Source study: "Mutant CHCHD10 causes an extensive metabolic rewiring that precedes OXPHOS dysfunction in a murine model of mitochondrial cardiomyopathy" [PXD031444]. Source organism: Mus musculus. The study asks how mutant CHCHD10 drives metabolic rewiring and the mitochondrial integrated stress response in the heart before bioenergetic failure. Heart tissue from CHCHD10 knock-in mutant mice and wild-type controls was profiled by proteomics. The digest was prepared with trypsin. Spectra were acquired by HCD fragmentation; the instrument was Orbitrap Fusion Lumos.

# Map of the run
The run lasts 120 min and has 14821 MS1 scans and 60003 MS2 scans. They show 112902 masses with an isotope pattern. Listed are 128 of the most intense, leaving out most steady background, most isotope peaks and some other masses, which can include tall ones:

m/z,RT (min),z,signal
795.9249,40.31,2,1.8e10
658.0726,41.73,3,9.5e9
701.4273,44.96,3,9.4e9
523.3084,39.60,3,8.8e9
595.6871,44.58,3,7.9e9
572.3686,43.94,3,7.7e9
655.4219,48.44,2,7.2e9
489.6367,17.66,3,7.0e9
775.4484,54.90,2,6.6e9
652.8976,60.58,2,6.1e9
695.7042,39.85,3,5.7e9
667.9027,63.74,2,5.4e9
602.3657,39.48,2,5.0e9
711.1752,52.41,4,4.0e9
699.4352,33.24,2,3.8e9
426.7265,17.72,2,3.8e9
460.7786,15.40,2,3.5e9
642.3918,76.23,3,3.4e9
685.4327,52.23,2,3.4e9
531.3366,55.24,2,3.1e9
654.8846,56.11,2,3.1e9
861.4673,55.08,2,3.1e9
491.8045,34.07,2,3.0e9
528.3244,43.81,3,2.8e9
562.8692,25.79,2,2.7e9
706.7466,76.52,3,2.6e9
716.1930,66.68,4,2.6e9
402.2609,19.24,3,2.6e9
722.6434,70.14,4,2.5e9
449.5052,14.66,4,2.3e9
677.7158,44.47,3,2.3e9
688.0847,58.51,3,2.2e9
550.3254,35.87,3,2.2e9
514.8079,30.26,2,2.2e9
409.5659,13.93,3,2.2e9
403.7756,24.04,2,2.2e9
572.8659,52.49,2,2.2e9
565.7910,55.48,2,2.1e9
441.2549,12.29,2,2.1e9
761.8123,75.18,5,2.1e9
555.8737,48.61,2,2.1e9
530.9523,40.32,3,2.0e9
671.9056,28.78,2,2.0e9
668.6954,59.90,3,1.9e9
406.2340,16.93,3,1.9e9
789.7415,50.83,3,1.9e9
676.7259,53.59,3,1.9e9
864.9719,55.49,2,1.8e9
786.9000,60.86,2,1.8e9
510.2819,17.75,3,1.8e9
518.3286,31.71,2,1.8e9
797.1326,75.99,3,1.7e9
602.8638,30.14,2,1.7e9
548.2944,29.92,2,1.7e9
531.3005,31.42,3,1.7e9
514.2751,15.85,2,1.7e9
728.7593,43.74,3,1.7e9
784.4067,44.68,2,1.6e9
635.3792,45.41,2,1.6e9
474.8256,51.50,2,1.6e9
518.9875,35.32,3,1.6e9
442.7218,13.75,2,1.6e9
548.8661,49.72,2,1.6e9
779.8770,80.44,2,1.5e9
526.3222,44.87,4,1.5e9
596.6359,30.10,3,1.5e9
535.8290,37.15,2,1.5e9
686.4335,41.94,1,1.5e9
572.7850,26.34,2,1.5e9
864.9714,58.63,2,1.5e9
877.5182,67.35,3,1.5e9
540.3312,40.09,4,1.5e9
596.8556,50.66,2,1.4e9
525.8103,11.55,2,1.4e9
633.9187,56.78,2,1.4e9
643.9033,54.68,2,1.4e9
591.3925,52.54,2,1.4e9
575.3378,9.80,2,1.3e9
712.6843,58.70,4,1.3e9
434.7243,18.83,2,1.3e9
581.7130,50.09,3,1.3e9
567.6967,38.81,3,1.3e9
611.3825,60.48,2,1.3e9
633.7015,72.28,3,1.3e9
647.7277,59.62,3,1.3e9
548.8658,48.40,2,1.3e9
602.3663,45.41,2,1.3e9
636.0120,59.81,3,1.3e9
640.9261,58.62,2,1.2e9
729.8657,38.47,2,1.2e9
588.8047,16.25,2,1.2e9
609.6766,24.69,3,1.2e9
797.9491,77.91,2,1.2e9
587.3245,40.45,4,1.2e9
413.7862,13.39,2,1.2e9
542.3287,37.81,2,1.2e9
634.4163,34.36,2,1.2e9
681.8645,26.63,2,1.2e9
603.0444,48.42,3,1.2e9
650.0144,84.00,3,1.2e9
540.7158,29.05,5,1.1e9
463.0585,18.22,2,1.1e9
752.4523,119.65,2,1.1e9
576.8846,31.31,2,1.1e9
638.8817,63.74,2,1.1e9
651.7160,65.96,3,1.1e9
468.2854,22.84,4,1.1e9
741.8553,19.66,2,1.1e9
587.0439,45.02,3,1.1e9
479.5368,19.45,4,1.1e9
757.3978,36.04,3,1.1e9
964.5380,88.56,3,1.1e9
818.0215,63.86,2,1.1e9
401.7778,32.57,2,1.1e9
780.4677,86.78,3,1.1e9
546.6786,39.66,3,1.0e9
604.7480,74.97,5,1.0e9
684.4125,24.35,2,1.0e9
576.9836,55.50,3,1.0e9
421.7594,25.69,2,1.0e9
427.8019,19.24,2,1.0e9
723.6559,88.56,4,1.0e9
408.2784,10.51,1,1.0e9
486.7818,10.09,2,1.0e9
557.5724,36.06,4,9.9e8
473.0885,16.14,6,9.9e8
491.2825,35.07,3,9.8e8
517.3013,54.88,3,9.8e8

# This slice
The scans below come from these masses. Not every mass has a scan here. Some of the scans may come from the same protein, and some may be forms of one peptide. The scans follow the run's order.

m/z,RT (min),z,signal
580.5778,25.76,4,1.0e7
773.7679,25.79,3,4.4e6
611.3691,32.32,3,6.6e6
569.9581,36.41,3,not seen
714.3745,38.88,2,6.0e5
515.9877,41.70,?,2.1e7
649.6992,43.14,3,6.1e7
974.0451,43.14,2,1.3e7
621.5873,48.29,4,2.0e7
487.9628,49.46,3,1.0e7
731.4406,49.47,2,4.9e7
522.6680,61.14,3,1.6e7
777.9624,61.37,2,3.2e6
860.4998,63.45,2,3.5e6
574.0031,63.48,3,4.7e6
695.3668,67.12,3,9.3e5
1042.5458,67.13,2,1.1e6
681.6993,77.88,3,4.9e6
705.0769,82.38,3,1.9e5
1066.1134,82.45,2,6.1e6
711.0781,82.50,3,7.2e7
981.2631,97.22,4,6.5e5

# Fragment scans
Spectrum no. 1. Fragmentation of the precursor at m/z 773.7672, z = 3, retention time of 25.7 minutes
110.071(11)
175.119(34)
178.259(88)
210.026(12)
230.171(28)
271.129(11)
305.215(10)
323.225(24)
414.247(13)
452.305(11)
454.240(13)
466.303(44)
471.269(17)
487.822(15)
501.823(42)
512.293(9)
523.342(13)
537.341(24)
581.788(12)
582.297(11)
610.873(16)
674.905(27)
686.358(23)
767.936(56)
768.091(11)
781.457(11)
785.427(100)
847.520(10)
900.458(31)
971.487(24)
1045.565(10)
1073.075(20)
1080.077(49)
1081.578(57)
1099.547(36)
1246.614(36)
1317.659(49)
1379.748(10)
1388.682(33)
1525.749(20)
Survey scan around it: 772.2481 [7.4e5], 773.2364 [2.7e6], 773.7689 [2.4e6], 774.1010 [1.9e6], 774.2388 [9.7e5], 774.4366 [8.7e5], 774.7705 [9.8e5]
Call: (+304.21)-GK(+304.21)HAAFQADVSQGPAAR
Confidence in the match: 99%
Protein: (3R)-3-hydroxyacyl-CoA dehydrogenase (Hsd17b8, P50171)
Labelled peaks:
110.071(11) = immonium H
175.119(34) = y1+
178.259(88) = ?
210.026(12) = ?
230.171(28) = ?
271.129(11) = ?
305.215(10) = cleaved tag
323.225(24) = ?
414.247(13) = y4+
452.305(11) = ?
454.240(13) = y5-NH3+
466.303(44) = b3++
471.269(17) = y5+
487.822(15) = ?
501.823(42) = b4++
512.293(9) = ?
523.342(13) = ?
537.341(24) = b5++
581.788(12) = ?
582.297(11) = y6-NH3+
610.873(16) = b6++
674.905(27) = b7++
686.358(23) = y7+
767.936(56) = b9++
768.091(11) = precursor-NH3+++
781.457(11) = ?
785.427(100) = y8+
847.520(10) = ?
900.458(31) = y9+
971.487(24) = y10+
1045.565(10) = ?
1073.075(20) = b16++
1080.077(49) = ?
1081.578(57) = ?
1099.547(36) = y11+
1246.614(36) = y12+
1317.659(49) = y13+
1379.748(10) = ?
1388.682(33) = y14+
1525.749(20) = y15+

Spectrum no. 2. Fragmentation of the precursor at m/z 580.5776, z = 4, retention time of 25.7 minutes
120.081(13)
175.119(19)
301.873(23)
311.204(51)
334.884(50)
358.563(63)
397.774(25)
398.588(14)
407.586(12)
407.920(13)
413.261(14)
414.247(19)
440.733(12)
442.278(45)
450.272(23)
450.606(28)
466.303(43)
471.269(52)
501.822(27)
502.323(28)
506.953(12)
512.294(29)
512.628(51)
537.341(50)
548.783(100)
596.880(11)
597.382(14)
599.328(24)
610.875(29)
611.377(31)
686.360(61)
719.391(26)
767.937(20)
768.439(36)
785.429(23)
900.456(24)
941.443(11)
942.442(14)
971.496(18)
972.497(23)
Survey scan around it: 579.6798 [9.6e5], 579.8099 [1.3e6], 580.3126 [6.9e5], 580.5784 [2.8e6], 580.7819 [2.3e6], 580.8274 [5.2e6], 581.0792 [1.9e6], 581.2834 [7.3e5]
Same neutral mass as scan 1, at another charge and at about the same time. The peaks in common include scan 1's b9++, y1+, y4+, y5+, y7+, y8+, y9+ and y10+.
Call: (+304.21)-GK(+304.21)HAAFQADVSQGPAAR
Confidence in the match: 99%
Protein: (3R)-3-hydroxyacyl-CoA dehydrogenase (Hsd17b8, P50171)
Labelled peaks:
120.081(13) = immonium F
175.119(19) = y1+
301.873(23) = ?
311.204(51) = b3+++
334.884(50) = b4+++
358.563(63) = b5+++
397.774(25) = b2++
398.588(14) = ?
407.586(12) = b6+++
407.920(13) = b6+++ isotope
413.261(14) = ?
414.247(19) = y4+
440.733(12) = ?
442.278(45) = ?
450.272(23) = b7+++
450.606(28) = b7+++ isotope
466.303(43) = b3++
471.269(52) = y5+
501.822(27) = b4++
502.323(28) = b4++ isotope
506.953(12) = ?
512.294(29) = b9+++
512.628(51) = b9+++ isotope
537.341(50) = b5++
548.783(100) = ?
596.880(11) = ?
597.382(14) = ?
599.328(24) = y6+
610.875(29) = b6++
611.377(31) = b6++ isotope
686.360(61) = y7+
719.391(26) = ?
767.937(20) = b9++
768.439(36) = b9++ isotope
785.429(23) = y8+
900.456(24) = y9+
941.443(11) = ?
942.442(14) = ?
971.496(18) = y10+
972.497(23) = ?

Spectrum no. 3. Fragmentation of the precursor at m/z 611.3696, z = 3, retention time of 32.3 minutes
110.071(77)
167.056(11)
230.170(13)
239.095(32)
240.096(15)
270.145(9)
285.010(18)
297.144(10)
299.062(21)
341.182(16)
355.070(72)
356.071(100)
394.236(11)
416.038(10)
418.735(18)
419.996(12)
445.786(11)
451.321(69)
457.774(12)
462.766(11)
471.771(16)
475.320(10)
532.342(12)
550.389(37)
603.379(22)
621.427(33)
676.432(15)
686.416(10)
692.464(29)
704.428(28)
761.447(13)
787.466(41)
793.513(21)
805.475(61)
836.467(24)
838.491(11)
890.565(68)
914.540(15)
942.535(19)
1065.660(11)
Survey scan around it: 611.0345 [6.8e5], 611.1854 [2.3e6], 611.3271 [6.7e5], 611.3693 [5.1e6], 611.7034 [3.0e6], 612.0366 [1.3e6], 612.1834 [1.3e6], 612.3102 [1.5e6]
Call: (+304.21)-GLGATTHPTAAVK(+304.21)
Confidence in the match: 99%
Protein: Hexokinase-2 (Hk2, O08528)
Labelled peaks:
110.071(77) = immonium H
167.056(11) = ?
230.170(13) = ?
239.095(32) = ?
240.096(15) = ?
270.145(9) = int(PTA)
285.010(18) = ?
297.144(10) = ?
299.062(21) = ?
341.182(16) = int(PTAA)
355.070(72) = ?
356.071(100) = ?
394.236(11) = ?
416.038(10) = ?
418.735(18) = ?
419.996(12) = ?
445.786(11) = y6++
451.321(69) = y1+
457.774(12) = ?
462.766(11) = b7-H2O++
471.771(16) = b7++
475.320(10) = b2+
532.342(12) = b3+
550.389(37) = y2+
603.379(22) = b4+
621.427(33) = y3+
676.432(15) = a5+
686.416(10) = b5-H2O+
692.464(29) = y4+
704.428(28) = b5+
761.447(13) = ?
787.466(41) = b6-H2O+
793.513(21) = y5+
805.475(61) = b6+
836.467(24) = ?
838.491(11) = ?
890.565(68) = y6+
914.540(15) = a7+
942.535(19) = b7+
1065.660(11) = ?

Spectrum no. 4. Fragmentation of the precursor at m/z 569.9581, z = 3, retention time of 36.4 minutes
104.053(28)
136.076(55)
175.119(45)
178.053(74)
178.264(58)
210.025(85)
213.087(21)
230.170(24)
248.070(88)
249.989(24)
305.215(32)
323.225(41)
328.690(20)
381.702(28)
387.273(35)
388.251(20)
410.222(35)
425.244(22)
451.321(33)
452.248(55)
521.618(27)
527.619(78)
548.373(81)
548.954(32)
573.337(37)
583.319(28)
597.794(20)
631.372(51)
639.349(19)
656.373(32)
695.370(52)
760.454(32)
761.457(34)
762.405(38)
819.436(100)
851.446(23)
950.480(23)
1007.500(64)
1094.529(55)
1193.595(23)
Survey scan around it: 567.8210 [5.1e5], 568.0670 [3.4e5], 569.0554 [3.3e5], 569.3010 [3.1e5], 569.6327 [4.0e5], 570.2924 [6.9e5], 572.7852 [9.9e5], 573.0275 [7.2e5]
Call: (+304.21)-M(+15.99)ISGMYMGELVR via the M+1 peak
Confidence in the match: 40%
Protein: Hexokinase-2 (Hk2, O08528), if the peptide is right
Labelled peaks:
104.053(28) = immonium M
136.076(55) = immonium Y
175.119(45) = y1+
178.053(74) = ?
178.264(58) = ?
210.025(85) = ?
213.087(21) = ?
230.170(24) = ?
248.070(88) = ?
249.989(24) = ?
305.215(32) = cleaved tag
323.225(41) = ?
328.690(20) = ?
381.702(28) = ?
387.273(35) = y3+
388.251(20) = ?
410.222(35) = ?
425.244(22) = ?
451.321(33) = ?
452.248(55) = b1+
521.618(27) = ?
527.619(78) = ?
548.373(81) = ?
548.954(32) = ?
573.337(37) = y5+
583.319(28) = ?
597.794(20) = ?
631.372(51) = ?
639.349(19) = ?
656.373(32) = ?
695.370(52) = ?
760.454(32) = ?
761.457(34) = ?
762.405(38) = ?
819.436(100) = ?
851.446(23) = ?
950.480(23) = ?
1007.500(64) = ?
1094.529(55) = ?
1193.595(23) = ?

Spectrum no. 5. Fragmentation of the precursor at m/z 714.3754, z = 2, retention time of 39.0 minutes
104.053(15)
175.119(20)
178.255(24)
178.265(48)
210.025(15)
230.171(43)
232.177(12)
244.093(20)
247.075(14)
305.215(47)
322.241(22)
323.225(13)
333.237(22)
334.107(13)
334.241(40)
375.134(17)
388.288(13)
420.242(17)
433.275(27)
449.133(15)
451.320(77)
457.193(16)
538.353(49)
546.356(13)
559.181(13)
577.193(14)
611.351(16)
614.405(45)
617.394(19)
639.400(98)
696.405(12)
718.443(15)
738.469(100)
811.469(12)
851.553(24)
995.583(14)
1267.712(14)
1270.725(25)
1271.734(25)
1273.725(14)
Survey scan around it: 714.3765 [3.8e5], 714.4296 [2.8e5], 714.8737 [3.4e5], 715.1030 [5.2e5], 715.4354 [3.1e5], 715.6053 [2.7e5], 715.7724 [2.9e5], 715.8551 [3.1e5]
Call: SDMDQIVTSK(+304.21)
Confidence in the match: 99%
Protein: Protein Niban 1 (Niban1, Q3UW53)
Labelled peaks:
104.053(15) = immonium M
175.119(20) = ?
178.255(24) = ?
178.265(48) = ?
210.025(15) = ?
230.171(43) = ?
232.177(12) = ?
244.093(20) = ?
247.075(14) = ?
305.215(47) = cleaved tag
322.241(22) = ?
323.225(13) = ?
333.237(22) = ?
334.107(13) = b3+
334.241(40) = ?
375.134(17) = int(MDQ)
388.288(13) = ?
420.242(17) = ?
433.275(27) = ?
449.133(15) = b4+
451.320(77) = y1+
457.193(16) = ?
538.353(49) = y2+
546.356(13) = ?
559.181(13) = b5-H2O+
577.193(14) = b5+
611.351(16) = ?
614.405(45) = ?
617.394(19) = ?
639.400(98) = y3+
696.405(12) = ?
718.443(15) = ?
738.469(100) = y4+
811.469(12) = ?
851.553(24) = y5+
995.583(14) = ?
1267.712(14) = ?
1270.725(25) = ?
1271.734(25) = ?
1273.725(14) = ?

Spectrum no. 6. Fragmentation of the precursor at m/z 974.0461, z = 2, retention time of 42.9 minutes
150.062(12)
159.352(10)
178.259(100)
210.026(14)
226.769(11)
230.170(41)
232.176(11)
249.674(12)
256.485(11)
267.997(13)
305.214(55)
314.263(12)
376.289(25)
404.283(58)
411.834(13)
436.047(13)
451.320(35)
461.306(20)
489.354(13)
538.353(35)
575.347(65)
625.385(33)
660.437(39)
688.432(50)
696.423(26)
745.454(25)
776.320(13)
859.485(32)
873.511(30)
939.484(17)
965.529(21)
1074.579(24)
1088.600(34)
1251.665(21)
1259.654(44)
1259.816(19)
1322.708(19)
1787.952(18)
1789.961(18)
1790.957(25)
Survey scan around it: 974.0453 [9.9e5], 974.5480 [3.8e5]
Call: (+304.21)-VGNIGQTNYASSK(+304.21)
Confidence in the match: 99%
Protein: (3R)-3-hydroxyacyl-CoA dehydrogenase (Hsd17b8, P50171)
Labelled peaks:
150.062(12) = ?
159.352(10) = ?
178.259(100) = ?
210.026(14) = ?
226.769(11) = ?
230.170(41) = ?
232.176(11) = ?
249.674(12) = ?
256.485(11) = ?
267.997(13) = ?
305.214(55) = cleaved tag
314.263(12) = ?
376.289(25) = a1+
404.283(58) = b1+
411.834(13) = ?
436.047(13) = ?
451.320(35) = y1+
461.306(20) = b2+
489.354(13) = ?
538.353(35) = y2+
575.347(65) = b3+
625.385(33) = y3+
660.437(39) = a4+
688.432(50) = b4+
696.423(26) = y4+
745.454(25) = b5+
776.320(13) = ?
859.485(32) = y5+
873.511(30) = b6+
939.484(17) = ?
965.529(21) = precursor-NH3++
1074.579(24) = y7+
1088.600(34) = b8+
1251.665(21) = b9+
1259.654(44) = y9+
1259.816(19) = ?
1322.708(19) = b10+
1787.952(18) = ?
1789.961(18) = ?
1790.957(25) = ?

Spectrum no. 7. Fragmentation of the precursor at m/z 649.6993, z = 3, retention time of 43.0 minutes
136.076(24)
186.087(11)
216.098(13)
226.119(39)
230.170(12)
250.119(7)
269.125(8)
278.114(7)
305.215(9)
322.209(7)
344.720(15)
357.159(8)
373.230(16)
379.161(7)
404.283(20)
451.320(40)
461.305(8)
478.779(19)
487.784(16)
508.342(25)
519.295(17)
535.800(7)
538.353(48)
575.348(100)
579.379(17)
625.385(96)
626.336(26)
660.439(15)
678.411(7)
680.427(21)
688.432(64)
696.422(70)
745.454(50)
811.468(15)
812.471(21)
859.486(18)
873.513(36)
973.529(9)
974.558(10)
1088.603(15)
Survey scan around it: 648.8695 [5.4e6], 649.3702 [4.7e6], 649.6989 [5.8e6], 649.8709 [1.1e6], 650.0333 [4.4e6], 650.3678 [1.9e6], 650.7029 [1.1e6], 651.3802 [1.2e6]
Same neutral mass as scan 6, in a different charge state and at about the same time. Shared peaks include scan 6's b5+, b6+, b8+, y1+, y2+, y3+, y4+ and y5+.
Call: (+304.21)-VGNIGQTNYASSK(+304.21)
Confidence in the match: 99%
Protein: (3R)-3-hydroxyacyl-CoA dehydrogenase (Hsd17b8, P50171)
Labelled peaks:
136.076(24) = immonium Y
186.087(11) = int(GQ)
216.098(13) = int(TN)
226.119(39) = ?
230.170(12) = ?
250.119(7) = int(NY-CO)
269.125(8) = ?
278.114(7) = int(NY)
305.215(9) = cleaved tag
322.209(7) = ?
344.720(15) = ?
357.159(8) = ?
373.230(16) = ?
379.161(7) = int(TNY)
404.283(20) = b1+
451.320(40) = y1+
461.305(8) = b2+
478.779(19) = ?
487.784(16) = ?
508.342(25) = ?
519.295(17) = ?
535.800(7) = ?
538.353(48) = y2+
575.348(100) = b3+
579.379(17) = ?
625.385(96) = y3+
626.336(26) = ?
660.439(15) = a4+
678.411(7) = y4-H2O+
680.427(21) = ?
688.432(64) = b4+
696.422(70) = y4+
745.454(50) = b5+
811.468(15) = ?
812.471(21) = ?
859.486(18) = y5+
873.513(36) = b6+
973.529(9) = y6+
974.558(10) = b7+
1088.603(15) = b8+

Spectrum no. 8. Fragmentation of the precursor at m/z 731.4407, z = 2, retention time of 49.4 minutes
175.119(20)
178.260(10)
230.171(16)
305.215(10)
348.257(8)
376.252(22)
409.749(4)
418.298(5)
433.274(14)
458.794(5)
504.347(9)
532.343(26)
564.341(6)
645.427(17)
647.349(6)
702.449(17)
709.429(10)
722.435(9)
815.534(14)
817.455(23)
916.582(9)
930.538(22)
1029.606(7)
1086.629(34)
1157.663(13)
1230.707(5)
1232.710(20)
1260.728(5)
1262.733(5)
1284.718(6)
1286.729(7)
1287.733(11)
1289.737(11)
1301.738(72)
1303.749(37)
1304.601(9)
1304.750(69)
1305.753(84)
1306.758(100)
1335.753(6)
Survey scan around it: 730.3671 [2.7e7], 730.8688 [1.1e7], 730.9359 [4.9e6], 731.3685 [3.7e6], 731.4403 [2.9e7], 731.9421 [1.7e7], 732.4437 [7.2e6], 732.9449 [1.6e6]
Call: (+304.21)-AGVIGLTQTAAR
Confidence in the match: 99%
Protein: (3R)-3-hydroxyacyl-CoA dehydrogenase (Hsd17b8, P50171)
Labelled peaks:
175.119(20) = y1+
178.260(10) = ?
230.171(16) = ?
305.215(10) = cleaved tag
348.257(8) = a1+
376.252(22) = b1+
409.749(4) = ?
418.298(5) = ?
433.274(14) = b2+
458.794(5) = ?
504.347(9) = a3+
532.343(26) = b3+
564.341(6) = ?
645.427(17) = b4+
647.349(6) = y6+
702.449(17) = b5+
709.429(10) = ?
722.435(9) = precursor-H2O++
815.534(14) = b6+
817.455(23) = y8+
916.582(9) = b7+
930.538(22) = y9+
1029.606(7) = y10+
1086.629(34) = y11+
1157.663(13) = ?
1230.707(5) = ?
1232.710(20) = ?
1260.728(5) = ?
1262.733(5) = ?
1284.718(6) = ?
1286.729(7) = ?
1287.733(11) = ?
1289.737(11) = ?
1301.738(72) = ?
1303.749(37) = ?
1304.601(9) = ?
1304.750(69) = ?
1305.753(84) = ?
1306.758(100) = ?
1335.753(6) = ?

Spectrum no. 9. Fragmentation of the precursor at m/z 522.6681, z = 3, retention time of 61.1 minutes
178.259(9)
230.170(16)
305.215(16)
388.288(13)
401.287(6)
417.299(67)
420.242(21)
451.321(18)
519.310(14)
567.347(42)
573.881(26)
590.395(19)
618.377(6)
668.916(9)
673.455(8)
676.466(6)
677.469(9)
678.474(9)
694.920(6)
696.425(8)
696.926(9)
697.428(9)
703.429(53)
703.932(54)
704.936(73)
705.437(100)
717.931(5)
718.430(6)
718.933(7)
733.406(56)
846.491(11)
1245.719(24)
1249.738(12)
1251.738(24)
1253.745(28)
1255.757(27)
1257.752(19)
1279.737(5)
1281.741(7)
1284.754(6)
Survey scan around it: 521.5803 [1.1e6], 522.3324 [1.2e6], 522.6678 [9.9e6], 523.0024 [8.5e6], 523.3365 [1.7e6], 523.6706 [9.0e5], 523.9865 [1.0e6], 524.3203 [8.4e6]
Call: (+304.21)-DVVDLIRK(+304.21)
Confidence in the match: 99%
Protein: Hexokinase-2 (Hk2, O08528)
Labelled peaks:
178.259(9) = ?
230.170(16) = ?
305.215(16) = cleaved tag
388.288(13) = ?
401.287(6) = ?
417.299(67) = y4++
420.242(21) = b1+
451.321(18) = y1+
519.310(14) = b2+
567.347(42) = ?
573.881(26) = y7++
590.395(19) = y2-NH3+
618.377(6) = b3+
668.916(9) = ?
673.455(8) = ?
676.466(6) = ?
677.469(9) = ?
678.474(9) = ?
694.920(6) = ?
696.425(8) = ?
696.926(9) = ?
697.428(9) = ?
703.429(53) = ?
703.932(54) = ?
704.936(73) = ?
705.437(100) = ?
717.931(5) = ?
718.430(6) = ?
718.933(7) = ?
733.406(56) = b4+
846.491(11) = b5+
1245.719(24) = ?
1249.738(12) = ?
1251.738(24) = ?
1253.745(28) = ?
1255.757(27) = ?
1257.752(19) = ?
1279.737(5) = ?
1281.741(7) = ?
1284.754(6) = ?

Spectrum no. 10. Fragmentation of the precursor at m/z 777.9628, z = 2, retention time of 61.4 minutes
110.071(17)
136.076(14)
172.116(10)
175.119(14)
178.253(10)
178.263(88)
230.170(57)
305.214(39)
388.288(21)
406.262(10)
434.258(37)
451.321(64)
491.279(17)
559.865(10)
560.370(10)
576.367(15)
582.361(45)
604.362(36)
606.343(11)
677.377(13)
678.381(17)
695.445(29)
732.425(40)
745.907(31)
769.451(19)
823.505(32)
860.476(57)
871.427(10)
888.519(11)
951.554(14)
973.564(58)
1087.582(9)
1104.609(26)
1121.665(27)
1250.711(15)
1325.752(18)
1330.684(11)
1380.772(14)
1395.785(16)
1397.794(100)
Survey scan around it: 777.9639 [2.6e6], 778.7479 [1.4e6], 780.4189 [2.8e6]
Call: (+304.21)-EGLQQLMK(+304.21)
Confidence in the match: 99%
Protein: Protein Niban 1 (Niban1, Q3UW53)
Labelled peaks:
110.071(17) = ?
136.076(14) = ?
172.116(10) = ?
175.119(14) = ?
178.253(10) = ?
178.263(88) = ?
230.170(57) = ?
305.214(39) = cleaved tag
388.288(21) = ?
406.262(10) = a1+
434.258(37) = b1+
451.321(64) = y1+
491.279(17) = b2+
559.865(10) = ?
560.370(10) = ?
576.367(15) = a3+
582.361(45) = y2+
604.362(36) = b3+
606.343(11) = ?
677.377(13) = ?
678.381(17) = ?
695.445(29) = y3+
732.425(40) = b4+
745.907(31) = ?
769.451(19) = precursor-NH3++
823.505(32) = y4+
860.476(57) = b5+
871.427(10) = ?
888.519(11) = ?
951.554(14) = y5+
973.564(58) = b6+
1087.582(9) = b7-NH3+
1104.609(26) = b7+
1121.665(27) = y7+
1250.711(15) = ?
1325.752(18) = ?
1330.684(11) = ?
1380.772(14) = ?
1395.785(16) = ?
1397.794(100) = ?

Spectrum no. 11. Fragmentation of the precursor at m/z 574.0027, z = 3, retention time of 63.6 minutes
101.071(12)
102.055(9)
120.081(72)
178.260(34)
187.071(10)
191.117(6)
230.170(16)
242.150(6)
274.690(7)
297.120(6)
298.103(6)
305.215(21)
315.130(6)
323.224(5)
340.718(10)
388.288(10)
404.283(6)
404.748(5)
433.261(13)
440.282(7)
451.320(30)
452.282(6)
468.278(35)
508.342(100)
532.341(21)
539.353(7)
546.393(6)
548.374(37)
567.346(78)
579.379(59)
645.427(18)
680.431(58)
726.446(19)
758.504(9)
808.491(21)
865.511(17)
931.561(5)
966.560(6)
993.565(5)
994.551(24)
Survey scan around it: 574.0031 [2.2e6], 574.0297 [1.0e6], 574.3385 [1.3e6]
Call: (+304.21)-YVLQGEFAGK(+304.21)
Confidence in the match: 99%
Protein: Cadherin-5 (Cdh5, P55284)
Labelled peaks:
101.071(12) = immonium Q
102.055(9) = immonium E
120.081(72) = immonium F
178.260(34) = ?
187.071(10) = int(GE)
191.117(6) = ?
230.170(16) = ?
242.150(6) = int(LQ)
274.690(7) = ?
297.120(6) = int(QGE-H2O)
298.103(6) = ?
305.215(21) = cleaved tag
315.130(6) = int(QGE)
323.224(5) = ?
340.718(10) = ?
388.288(10) = ?
404.283(6) = ?
404.748(5) = ?
433.261(13) = ?
440.282(7) = a1+
451.320(30) = y1+
452.282(6) = ?
468.278(35) = b1+
508.342(100) = y2+
532.341(21) = ?
539.353(7) = a2+
546.393(6) = ?
548.374(37) = ?
567.346(78) = b2+
579.379(59) = y3+
645.427(18) = ?
680.431(58) = b3+
726.446(19) = y4+
758.504(9) = ?
808.491(21) = b4+
865.511(17) = b5+
931.561(5) = ?
966.560(6) = a6+
993.565(5) = ?
994.551(24) = b6+

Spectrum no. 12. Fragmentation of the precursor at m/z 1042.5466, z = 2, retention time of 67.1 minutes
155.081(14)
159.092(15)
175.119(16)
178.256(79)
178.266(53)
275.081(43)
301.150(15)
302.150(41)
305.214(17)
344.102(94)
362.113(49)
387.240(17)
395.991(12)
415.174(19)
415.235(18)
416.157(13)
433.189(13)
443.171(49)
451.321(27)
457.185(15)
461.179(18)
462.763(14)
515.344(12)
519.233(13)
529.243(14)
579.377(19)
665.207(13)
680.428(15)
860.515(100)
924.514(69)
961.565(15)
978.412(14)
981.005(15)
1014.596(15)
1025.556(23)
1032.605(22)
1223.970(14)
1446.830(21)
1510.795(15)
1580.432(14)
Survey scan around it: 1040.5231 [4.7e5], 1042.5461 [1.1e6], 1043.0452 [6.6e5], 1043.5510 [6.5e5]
Call: C(+57.02)NSVLPGFIATPM(+15.99)TQK(+304.21)
Confidence in the match: 90%
Not ruled out: C(+57.02)NSVLPGFIATP(+15.99)MTQK(+304.21) (confidence 5%)
Localization is not certain.
Protein: (3R)-3-hydroxyacyl-CoA dehydrogenase (Hsd17b8, P50171)
Labelled peaks (first sequence):
155.081(14) = ?
159.092(15) = ?
175.119(16) = ?
178.256(79) = ?
178.266(53) = ?
275.081(43) = b2+
301.150(15) = int(NSV)
302.150(41) = int(PGF)
305.214(17) = cleaved tag
344.102(94) = b3-H2O+
362.113(49) = b3+
387.240(17) = ?
395.991(12) = ?
415.174(19) = ?
415.235(18) = int(LPGF)
416.157(13) = ?
433.189(13) = a4+
443.171(49) = b4-H2O+
451.321(27) = y1+
457.185(15) = ?
461.179(18) = b4+
462.763(14) = ?
515.344(12) = ?
519.233(13) = ?
529.243(14) = ?
579.377(19) = y2+
665.207(13) = ?
680.428(15) = y3+
860.515(100) = y5-CH4SO+
924.514(69) = y5+
961.565(15) = y6-CH4SO+
978.412(14) = ?
981.005(15) = ?
1014.596(15) = ?
1025.556(23) = y6+
1032.605(22) = y7-CH4SO+
1223.970(14) = ?
1446.830(21) = y11-CH4SO+
1510.795(15) = ?
1580.432(14) = ?

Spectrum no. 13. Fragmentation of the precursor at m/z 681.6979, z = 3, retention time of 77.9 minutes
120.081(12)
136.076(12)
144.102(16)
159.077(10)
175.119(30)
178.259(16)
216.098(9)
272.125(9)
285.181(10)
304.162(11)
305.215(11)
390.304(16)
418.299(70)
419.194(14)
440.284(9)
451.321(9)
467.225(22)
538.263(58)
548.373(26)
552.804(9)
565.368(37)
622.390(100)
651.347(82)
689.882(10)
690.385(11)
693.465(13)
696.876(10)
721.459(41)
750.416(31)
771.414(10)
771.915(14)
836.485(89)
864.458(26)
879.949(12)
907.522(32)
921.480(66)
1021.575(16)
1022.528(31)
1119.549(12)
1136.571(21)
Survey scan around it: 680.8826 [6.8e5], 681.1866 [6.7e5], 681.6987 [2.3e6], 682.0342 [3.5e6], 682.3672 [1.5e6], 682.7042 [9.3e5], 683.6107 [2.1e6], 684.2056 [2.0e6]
Call: (+304.21)-IFGVDANTGNVLAYER
Confidence in the match: 99%
Protein: Cadherin-5 (Cdh5, P55284)
Labelled peaks:
120.081(12) = immonium F
136.076(12) = immonium Y
144.102(16) = ?
159.077(10) = int(TG)
175.119(30) = y1+
178.259(16) = ?
216.098(9) = int(NT)
272.125(9) = int(GVD)
285.181(10) = ?
304.162(11) = y2+
305.215(11) = cleaved tag
390.304(16) = a1+
418.299(70) = b1+
419.194(14) = int(FGVD)
440.284(9) = ?
451.321(9) = ?
467.225(22) = y3+
538.263(58) = y4+
548.373(26) = ?
552.804(9) = ?
565.368(37) = b2+
622.390(100) = b3+
651.347(82) = y5+
689.882(10) = ?
690.385(11) = ?
693.465(13) = a4+
696.876(10) = ?
721.459(41) = b4+
750.416(31) = y6+
771.414(10) = ?
771.915(14) = ?
836.485(89) = b5+
864.458(26) = y7+
879.949(12) = ?
907.522(32) = b6+
921.480(66) = y8+
1021.575(16) = ?
1022.528(31) = y9+
1119.549(12) = y10-NH3+
1136.571(21) = y10+

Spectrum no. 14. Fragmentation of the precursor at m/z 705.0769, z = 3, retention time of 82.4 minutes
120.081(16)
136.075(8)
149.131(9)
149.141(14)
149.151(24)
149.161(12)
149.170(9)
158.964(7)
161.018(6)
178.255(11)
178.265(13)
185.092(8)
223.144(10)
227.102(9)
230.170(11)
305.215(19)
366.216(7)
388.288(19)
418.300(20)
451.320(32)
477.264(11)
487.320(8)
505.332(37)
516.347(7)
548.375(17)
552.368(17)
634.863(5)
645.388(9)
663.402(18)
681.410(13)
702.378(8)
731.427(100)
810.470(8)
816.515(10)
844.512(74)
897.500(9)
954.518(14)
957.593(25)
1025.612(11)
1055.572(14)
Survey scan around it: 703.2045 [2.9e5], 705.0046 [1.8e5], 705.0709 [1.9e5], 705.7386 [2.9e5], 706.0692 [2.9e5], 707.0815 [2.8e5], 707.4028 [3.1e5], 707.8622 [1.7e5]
Call: (+304.21)-LSPELLTTGSFE(-18.01)TK(+304.21)
Confidence in the match: 80%
Not ruled out: (+304.21)-LSPELLTTGS(-18.01)FETK(+304.21) (confidence 5%)
Localization is not certain.
Protein: Hexokinase-2 (Hk2, O08528)
Labelled peaks (first sequence):
120.081(16) = immonium F
136.075(8) = ?
149.131(9) = ?
149.141(14) = ?
149.151(24) = ?
149.161(12) = ?
149.170(9) = ?
158.964(7) = ?
161.018(6) = ?
178.255(11) = ?
178.265(13) = ?
185.092(8) = int(SP)
223.144(10) = ?
227.102(9) = int(PE)
230.170(11) = ?
305.215(19) = cleaved tag
366.216(7) = ?
388.288(19) = ?
418.300(20) = b1+
451.320(32) = y1+
477.264(11) = ?
487.320(8) = b2-H2O+
505.332(37) = b2+
516.347(7) = ?
548.375(17) = ?
552.368(17) = y2+
634.863(5) = ?
645.388(9) = y3-H2O+
663.402(18) = y3+
681.410(13) = ?
702.378(8) = ?
731.427(100) = b4+
810.470(8) = y4+
816.515(10) = a5+
844.512(74) = b5+
897.500(9) = y5+
954.518(14) = y6+
957.593(25) = b6+
1025.612(11) = ?
1055.572(14) = y7+

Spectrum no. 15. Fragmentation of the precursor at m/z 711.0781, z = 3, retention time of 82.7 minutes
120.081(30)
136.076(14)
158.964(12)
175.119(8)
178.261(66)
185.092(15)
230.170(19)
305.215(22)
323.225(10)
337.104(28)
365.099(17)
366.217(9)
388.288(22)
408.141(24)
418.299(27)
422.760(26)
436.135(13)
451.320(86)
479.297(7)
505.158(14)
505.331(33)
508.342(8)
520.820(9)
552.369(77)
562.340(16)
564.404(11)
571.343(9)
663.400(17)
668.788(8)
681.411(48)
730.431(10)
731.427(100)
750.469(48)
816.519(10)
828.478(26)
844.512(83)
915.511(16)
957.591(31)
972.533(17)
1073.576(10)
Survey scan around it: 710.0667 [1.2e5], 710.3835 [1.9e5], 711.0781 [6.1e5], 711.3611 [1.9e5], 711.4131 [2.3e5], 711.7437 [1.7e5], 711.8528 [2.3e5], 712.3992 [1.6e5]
Call: (+304.21)-LSPELLTTGSFETK(+304.21)
Confidence in the match: 99%
Protein: Hexokinase-2 (Hk2, O08528)
Labelled peaks:
120.081(30) = immonium F
136.076(14) = ?
158.964(12) = ?
175.119(8) = ?
178.261(66) = ?
185.092(15) = int(SP)
230.170(19) = ?
305.215(22) = cleaved tag
323.225(10) = ?
337.104(28) = ?
365.099(17) = ?
366.217(9) = ?
388.288(22) = ?
408.141(24) = ?
418.299(27) = b1+
422.760(26) = ?
436.135(13) = ?
451.320(86) = y1+
479.297(7) = ?
505.158(14) = ?
505.331(33) = b2+
508.342(8) = ?
520.820(9) = ?
552.369(77) = y2+
562.340(16) = ?
564.404(11) = ?
571.343(9) = ?
663.400(17) = y3-H2O+
668.788(8) = ?
681.411(48) = y3+
730.431(10) = ?
731.427(100) = b4+
750.469(48) = ?
816.519(10) = a5+
828.478(26) = y4+
844.512(83) = b5+
915.511(16) = y5+
957.591(31) = b6+
972.533(17) = y6+
1073.576(10) = y7+

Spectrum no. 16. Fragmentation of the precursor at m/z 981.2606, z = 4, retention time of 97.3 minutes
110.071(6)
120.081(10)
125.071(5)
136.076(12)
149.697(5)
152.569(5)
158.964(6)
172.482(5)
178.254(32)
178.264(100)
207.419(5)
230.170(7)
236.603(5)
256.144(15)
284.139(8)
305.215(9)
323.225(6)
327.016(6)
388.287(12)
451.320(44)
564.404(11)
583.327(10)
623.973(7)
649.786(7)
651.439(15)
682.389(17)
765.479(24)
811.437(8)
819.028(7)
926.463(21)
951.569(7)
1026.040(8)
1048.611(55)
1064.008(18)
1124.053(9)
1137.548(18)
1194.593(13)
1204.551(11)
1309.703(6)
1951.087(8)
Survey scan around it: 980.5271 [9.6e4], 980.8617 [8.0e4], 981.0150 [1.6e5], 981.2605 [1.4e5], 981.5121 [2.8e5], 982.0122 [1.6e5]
Call: (+304.21)-FMVEDYDSSSK(+304.21)NDFIGQSTIPWNSLK(+304.21) via the M+1 peak
Confidence in the match: 85%
Not ruled out: (+304.21)-FMVEDYDSSSK(+304.21)NDFIGQ(+0.98)STIPWNSLK(+304.21) (confidence 10%)
Deamidation and a 13C precursor both add about 1 Da.
Protein: 1-phosphatidylinositol 4,5-bisphosphate phosphodiesterase delta-1 (Plcd1, Q8R3B1)
Labelled peaks (first sequence):
110.071(6) = ?
120.081(10) = immonium F
125.071(5) = ?
136.076(12) = immonium Y
149.697(5) = ?
152.569(5) = ?
158.964(6) = ?
172.482(5) = ?
178.254(32) = ?
178.264(100) = ?
207.419(5) = ?
230.170(7) = ?
236.603(5) = ?
256.144(15) = int(PW-CO)
284.139(8) = int(PW)
305.215(9) = cleaved tag
323.225(6) = ?
327.016(6) = ?
388.287(12) = ?
451.320(44) = y1+
564.404(11) = y2+
583.327(10) = b2+
623.973(7) = ?
649.786(7) = ?
651.439(15) = y3+
682.389(17) = b3+
765.479(24) = y4+
811.437(8) = b4+
819.028(7) = ?
926.463(21) = b5+
951.569(7) = ?
1026.040(8) = ?
1048.611(55) = y6+
1064.008(18) = b13++
1124.053(9) = ?
1137.548(18) = b14++
1194.593(13) = ?
1204.551(11) = b7+
1309.703(6) = ?
1951.087(8) = ?

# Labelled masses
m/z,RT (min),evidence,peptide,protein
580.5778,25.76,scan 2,(+304.21)-GK(+304.21)HAAFQADVSQGPAAR,Hsd17b8
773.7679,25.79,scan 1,(+304.21)-GK(+304.21)HAAFQADVSQGPAAR,Hsd17b8
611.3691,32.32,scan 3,(+304.21)-GLGATTHPTAAVK(+304.21),Hk2
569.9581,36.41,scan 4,(+304.21)-M(+15.99)ISGMYMGELVR via the M+1 peak (only a guess),"Hk2, if the peptide is right"
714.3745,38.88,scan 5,SDMDQIVTSK(+304.21),Niban1
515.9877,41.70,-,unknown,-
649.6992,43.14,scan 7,(+304.21)-VGNIGQTNYASSK(+304.21),Hsd17b8
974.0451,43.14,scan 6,(+304.21)-VGNIGQTNYASSK(+304.21),Hsd17b8
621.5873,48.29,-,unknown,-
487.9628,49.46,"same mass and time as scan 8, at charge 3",(+304.21)-AGVIGLTQTAAR,Hsd17b8
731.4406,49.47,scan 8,(+304.21)-AGVIGLTQTAAR,Hsd17b8
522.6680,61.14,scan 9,(+304.21)-DVVDLIRK(+304.21),Hk2
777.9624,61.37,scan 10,(+304.21)-EGLQQLMK(+304.21),Niban1
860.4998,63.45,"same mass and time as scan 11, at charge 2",(+304.21)-YVLQGEFAGK(+304.21),Cdh5
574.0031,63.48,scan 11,(+304.21)-YVLQGEFAGK(+304.21),Cdh5
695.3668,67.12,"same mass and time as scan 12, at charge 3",C(+57.02)NSVLPGFIATPM(+15.99)TQK(+304.21) (site uncertain),Hsd17b8
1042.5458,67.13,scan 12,C(+57.02)NSVLPGFIATPM(+15.99)TQK(+304.21) (site uncertain),Hsd17b8
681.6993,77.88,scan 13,(+304.21)-IFGVDANTGNVLAYER,Cdh5
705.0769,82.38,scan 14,(+304.21)-LSPELLTTGSFE(-18.01)TK(+304.21) (site uncertain),Hk2
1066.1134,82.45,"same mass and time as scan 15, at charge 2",(+304.21)-LSPELLTTGSFETK(+304.21),Hk2
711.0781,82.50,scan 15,(+304.21)-LSPELLTTGSFETK(+304.21),Hk2
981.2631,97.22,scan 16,(+304.21)-FMVEDYDSSSK(+304.21)NDFIGQSTIPWNSLK(+304.21) via the M+1 peak,Plcd1

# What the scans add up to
- Scans 1, 2, 6, 7, 8 and 12: 4 peptides of (3R)-3-hydroxyacyl-CoA dehydrogenase (Hsd17b8, P50171). These scans cover residues 65-81, 159-183 and 192-207 of its 259 residues.
- Scans 3, 9, 14 and 15: 3 peptides of Hexokinase-2 (Hk2, O08528). These scans cover residues 50-62, 184-191 and 324-337 of its 917 residues. Scan 4 may belong here too.
- Scans 5 and 10: 2 peptides of Protein Niban 1 (Niban1, Q3UW53). These scans cover residues 310-319 and 390-397 of its 926 residues.
- Scans 11 and 13: 2 peptides of Cadherin-5 (Cdh5, P55284). These scans cover residues 80-105 of its 784 residues.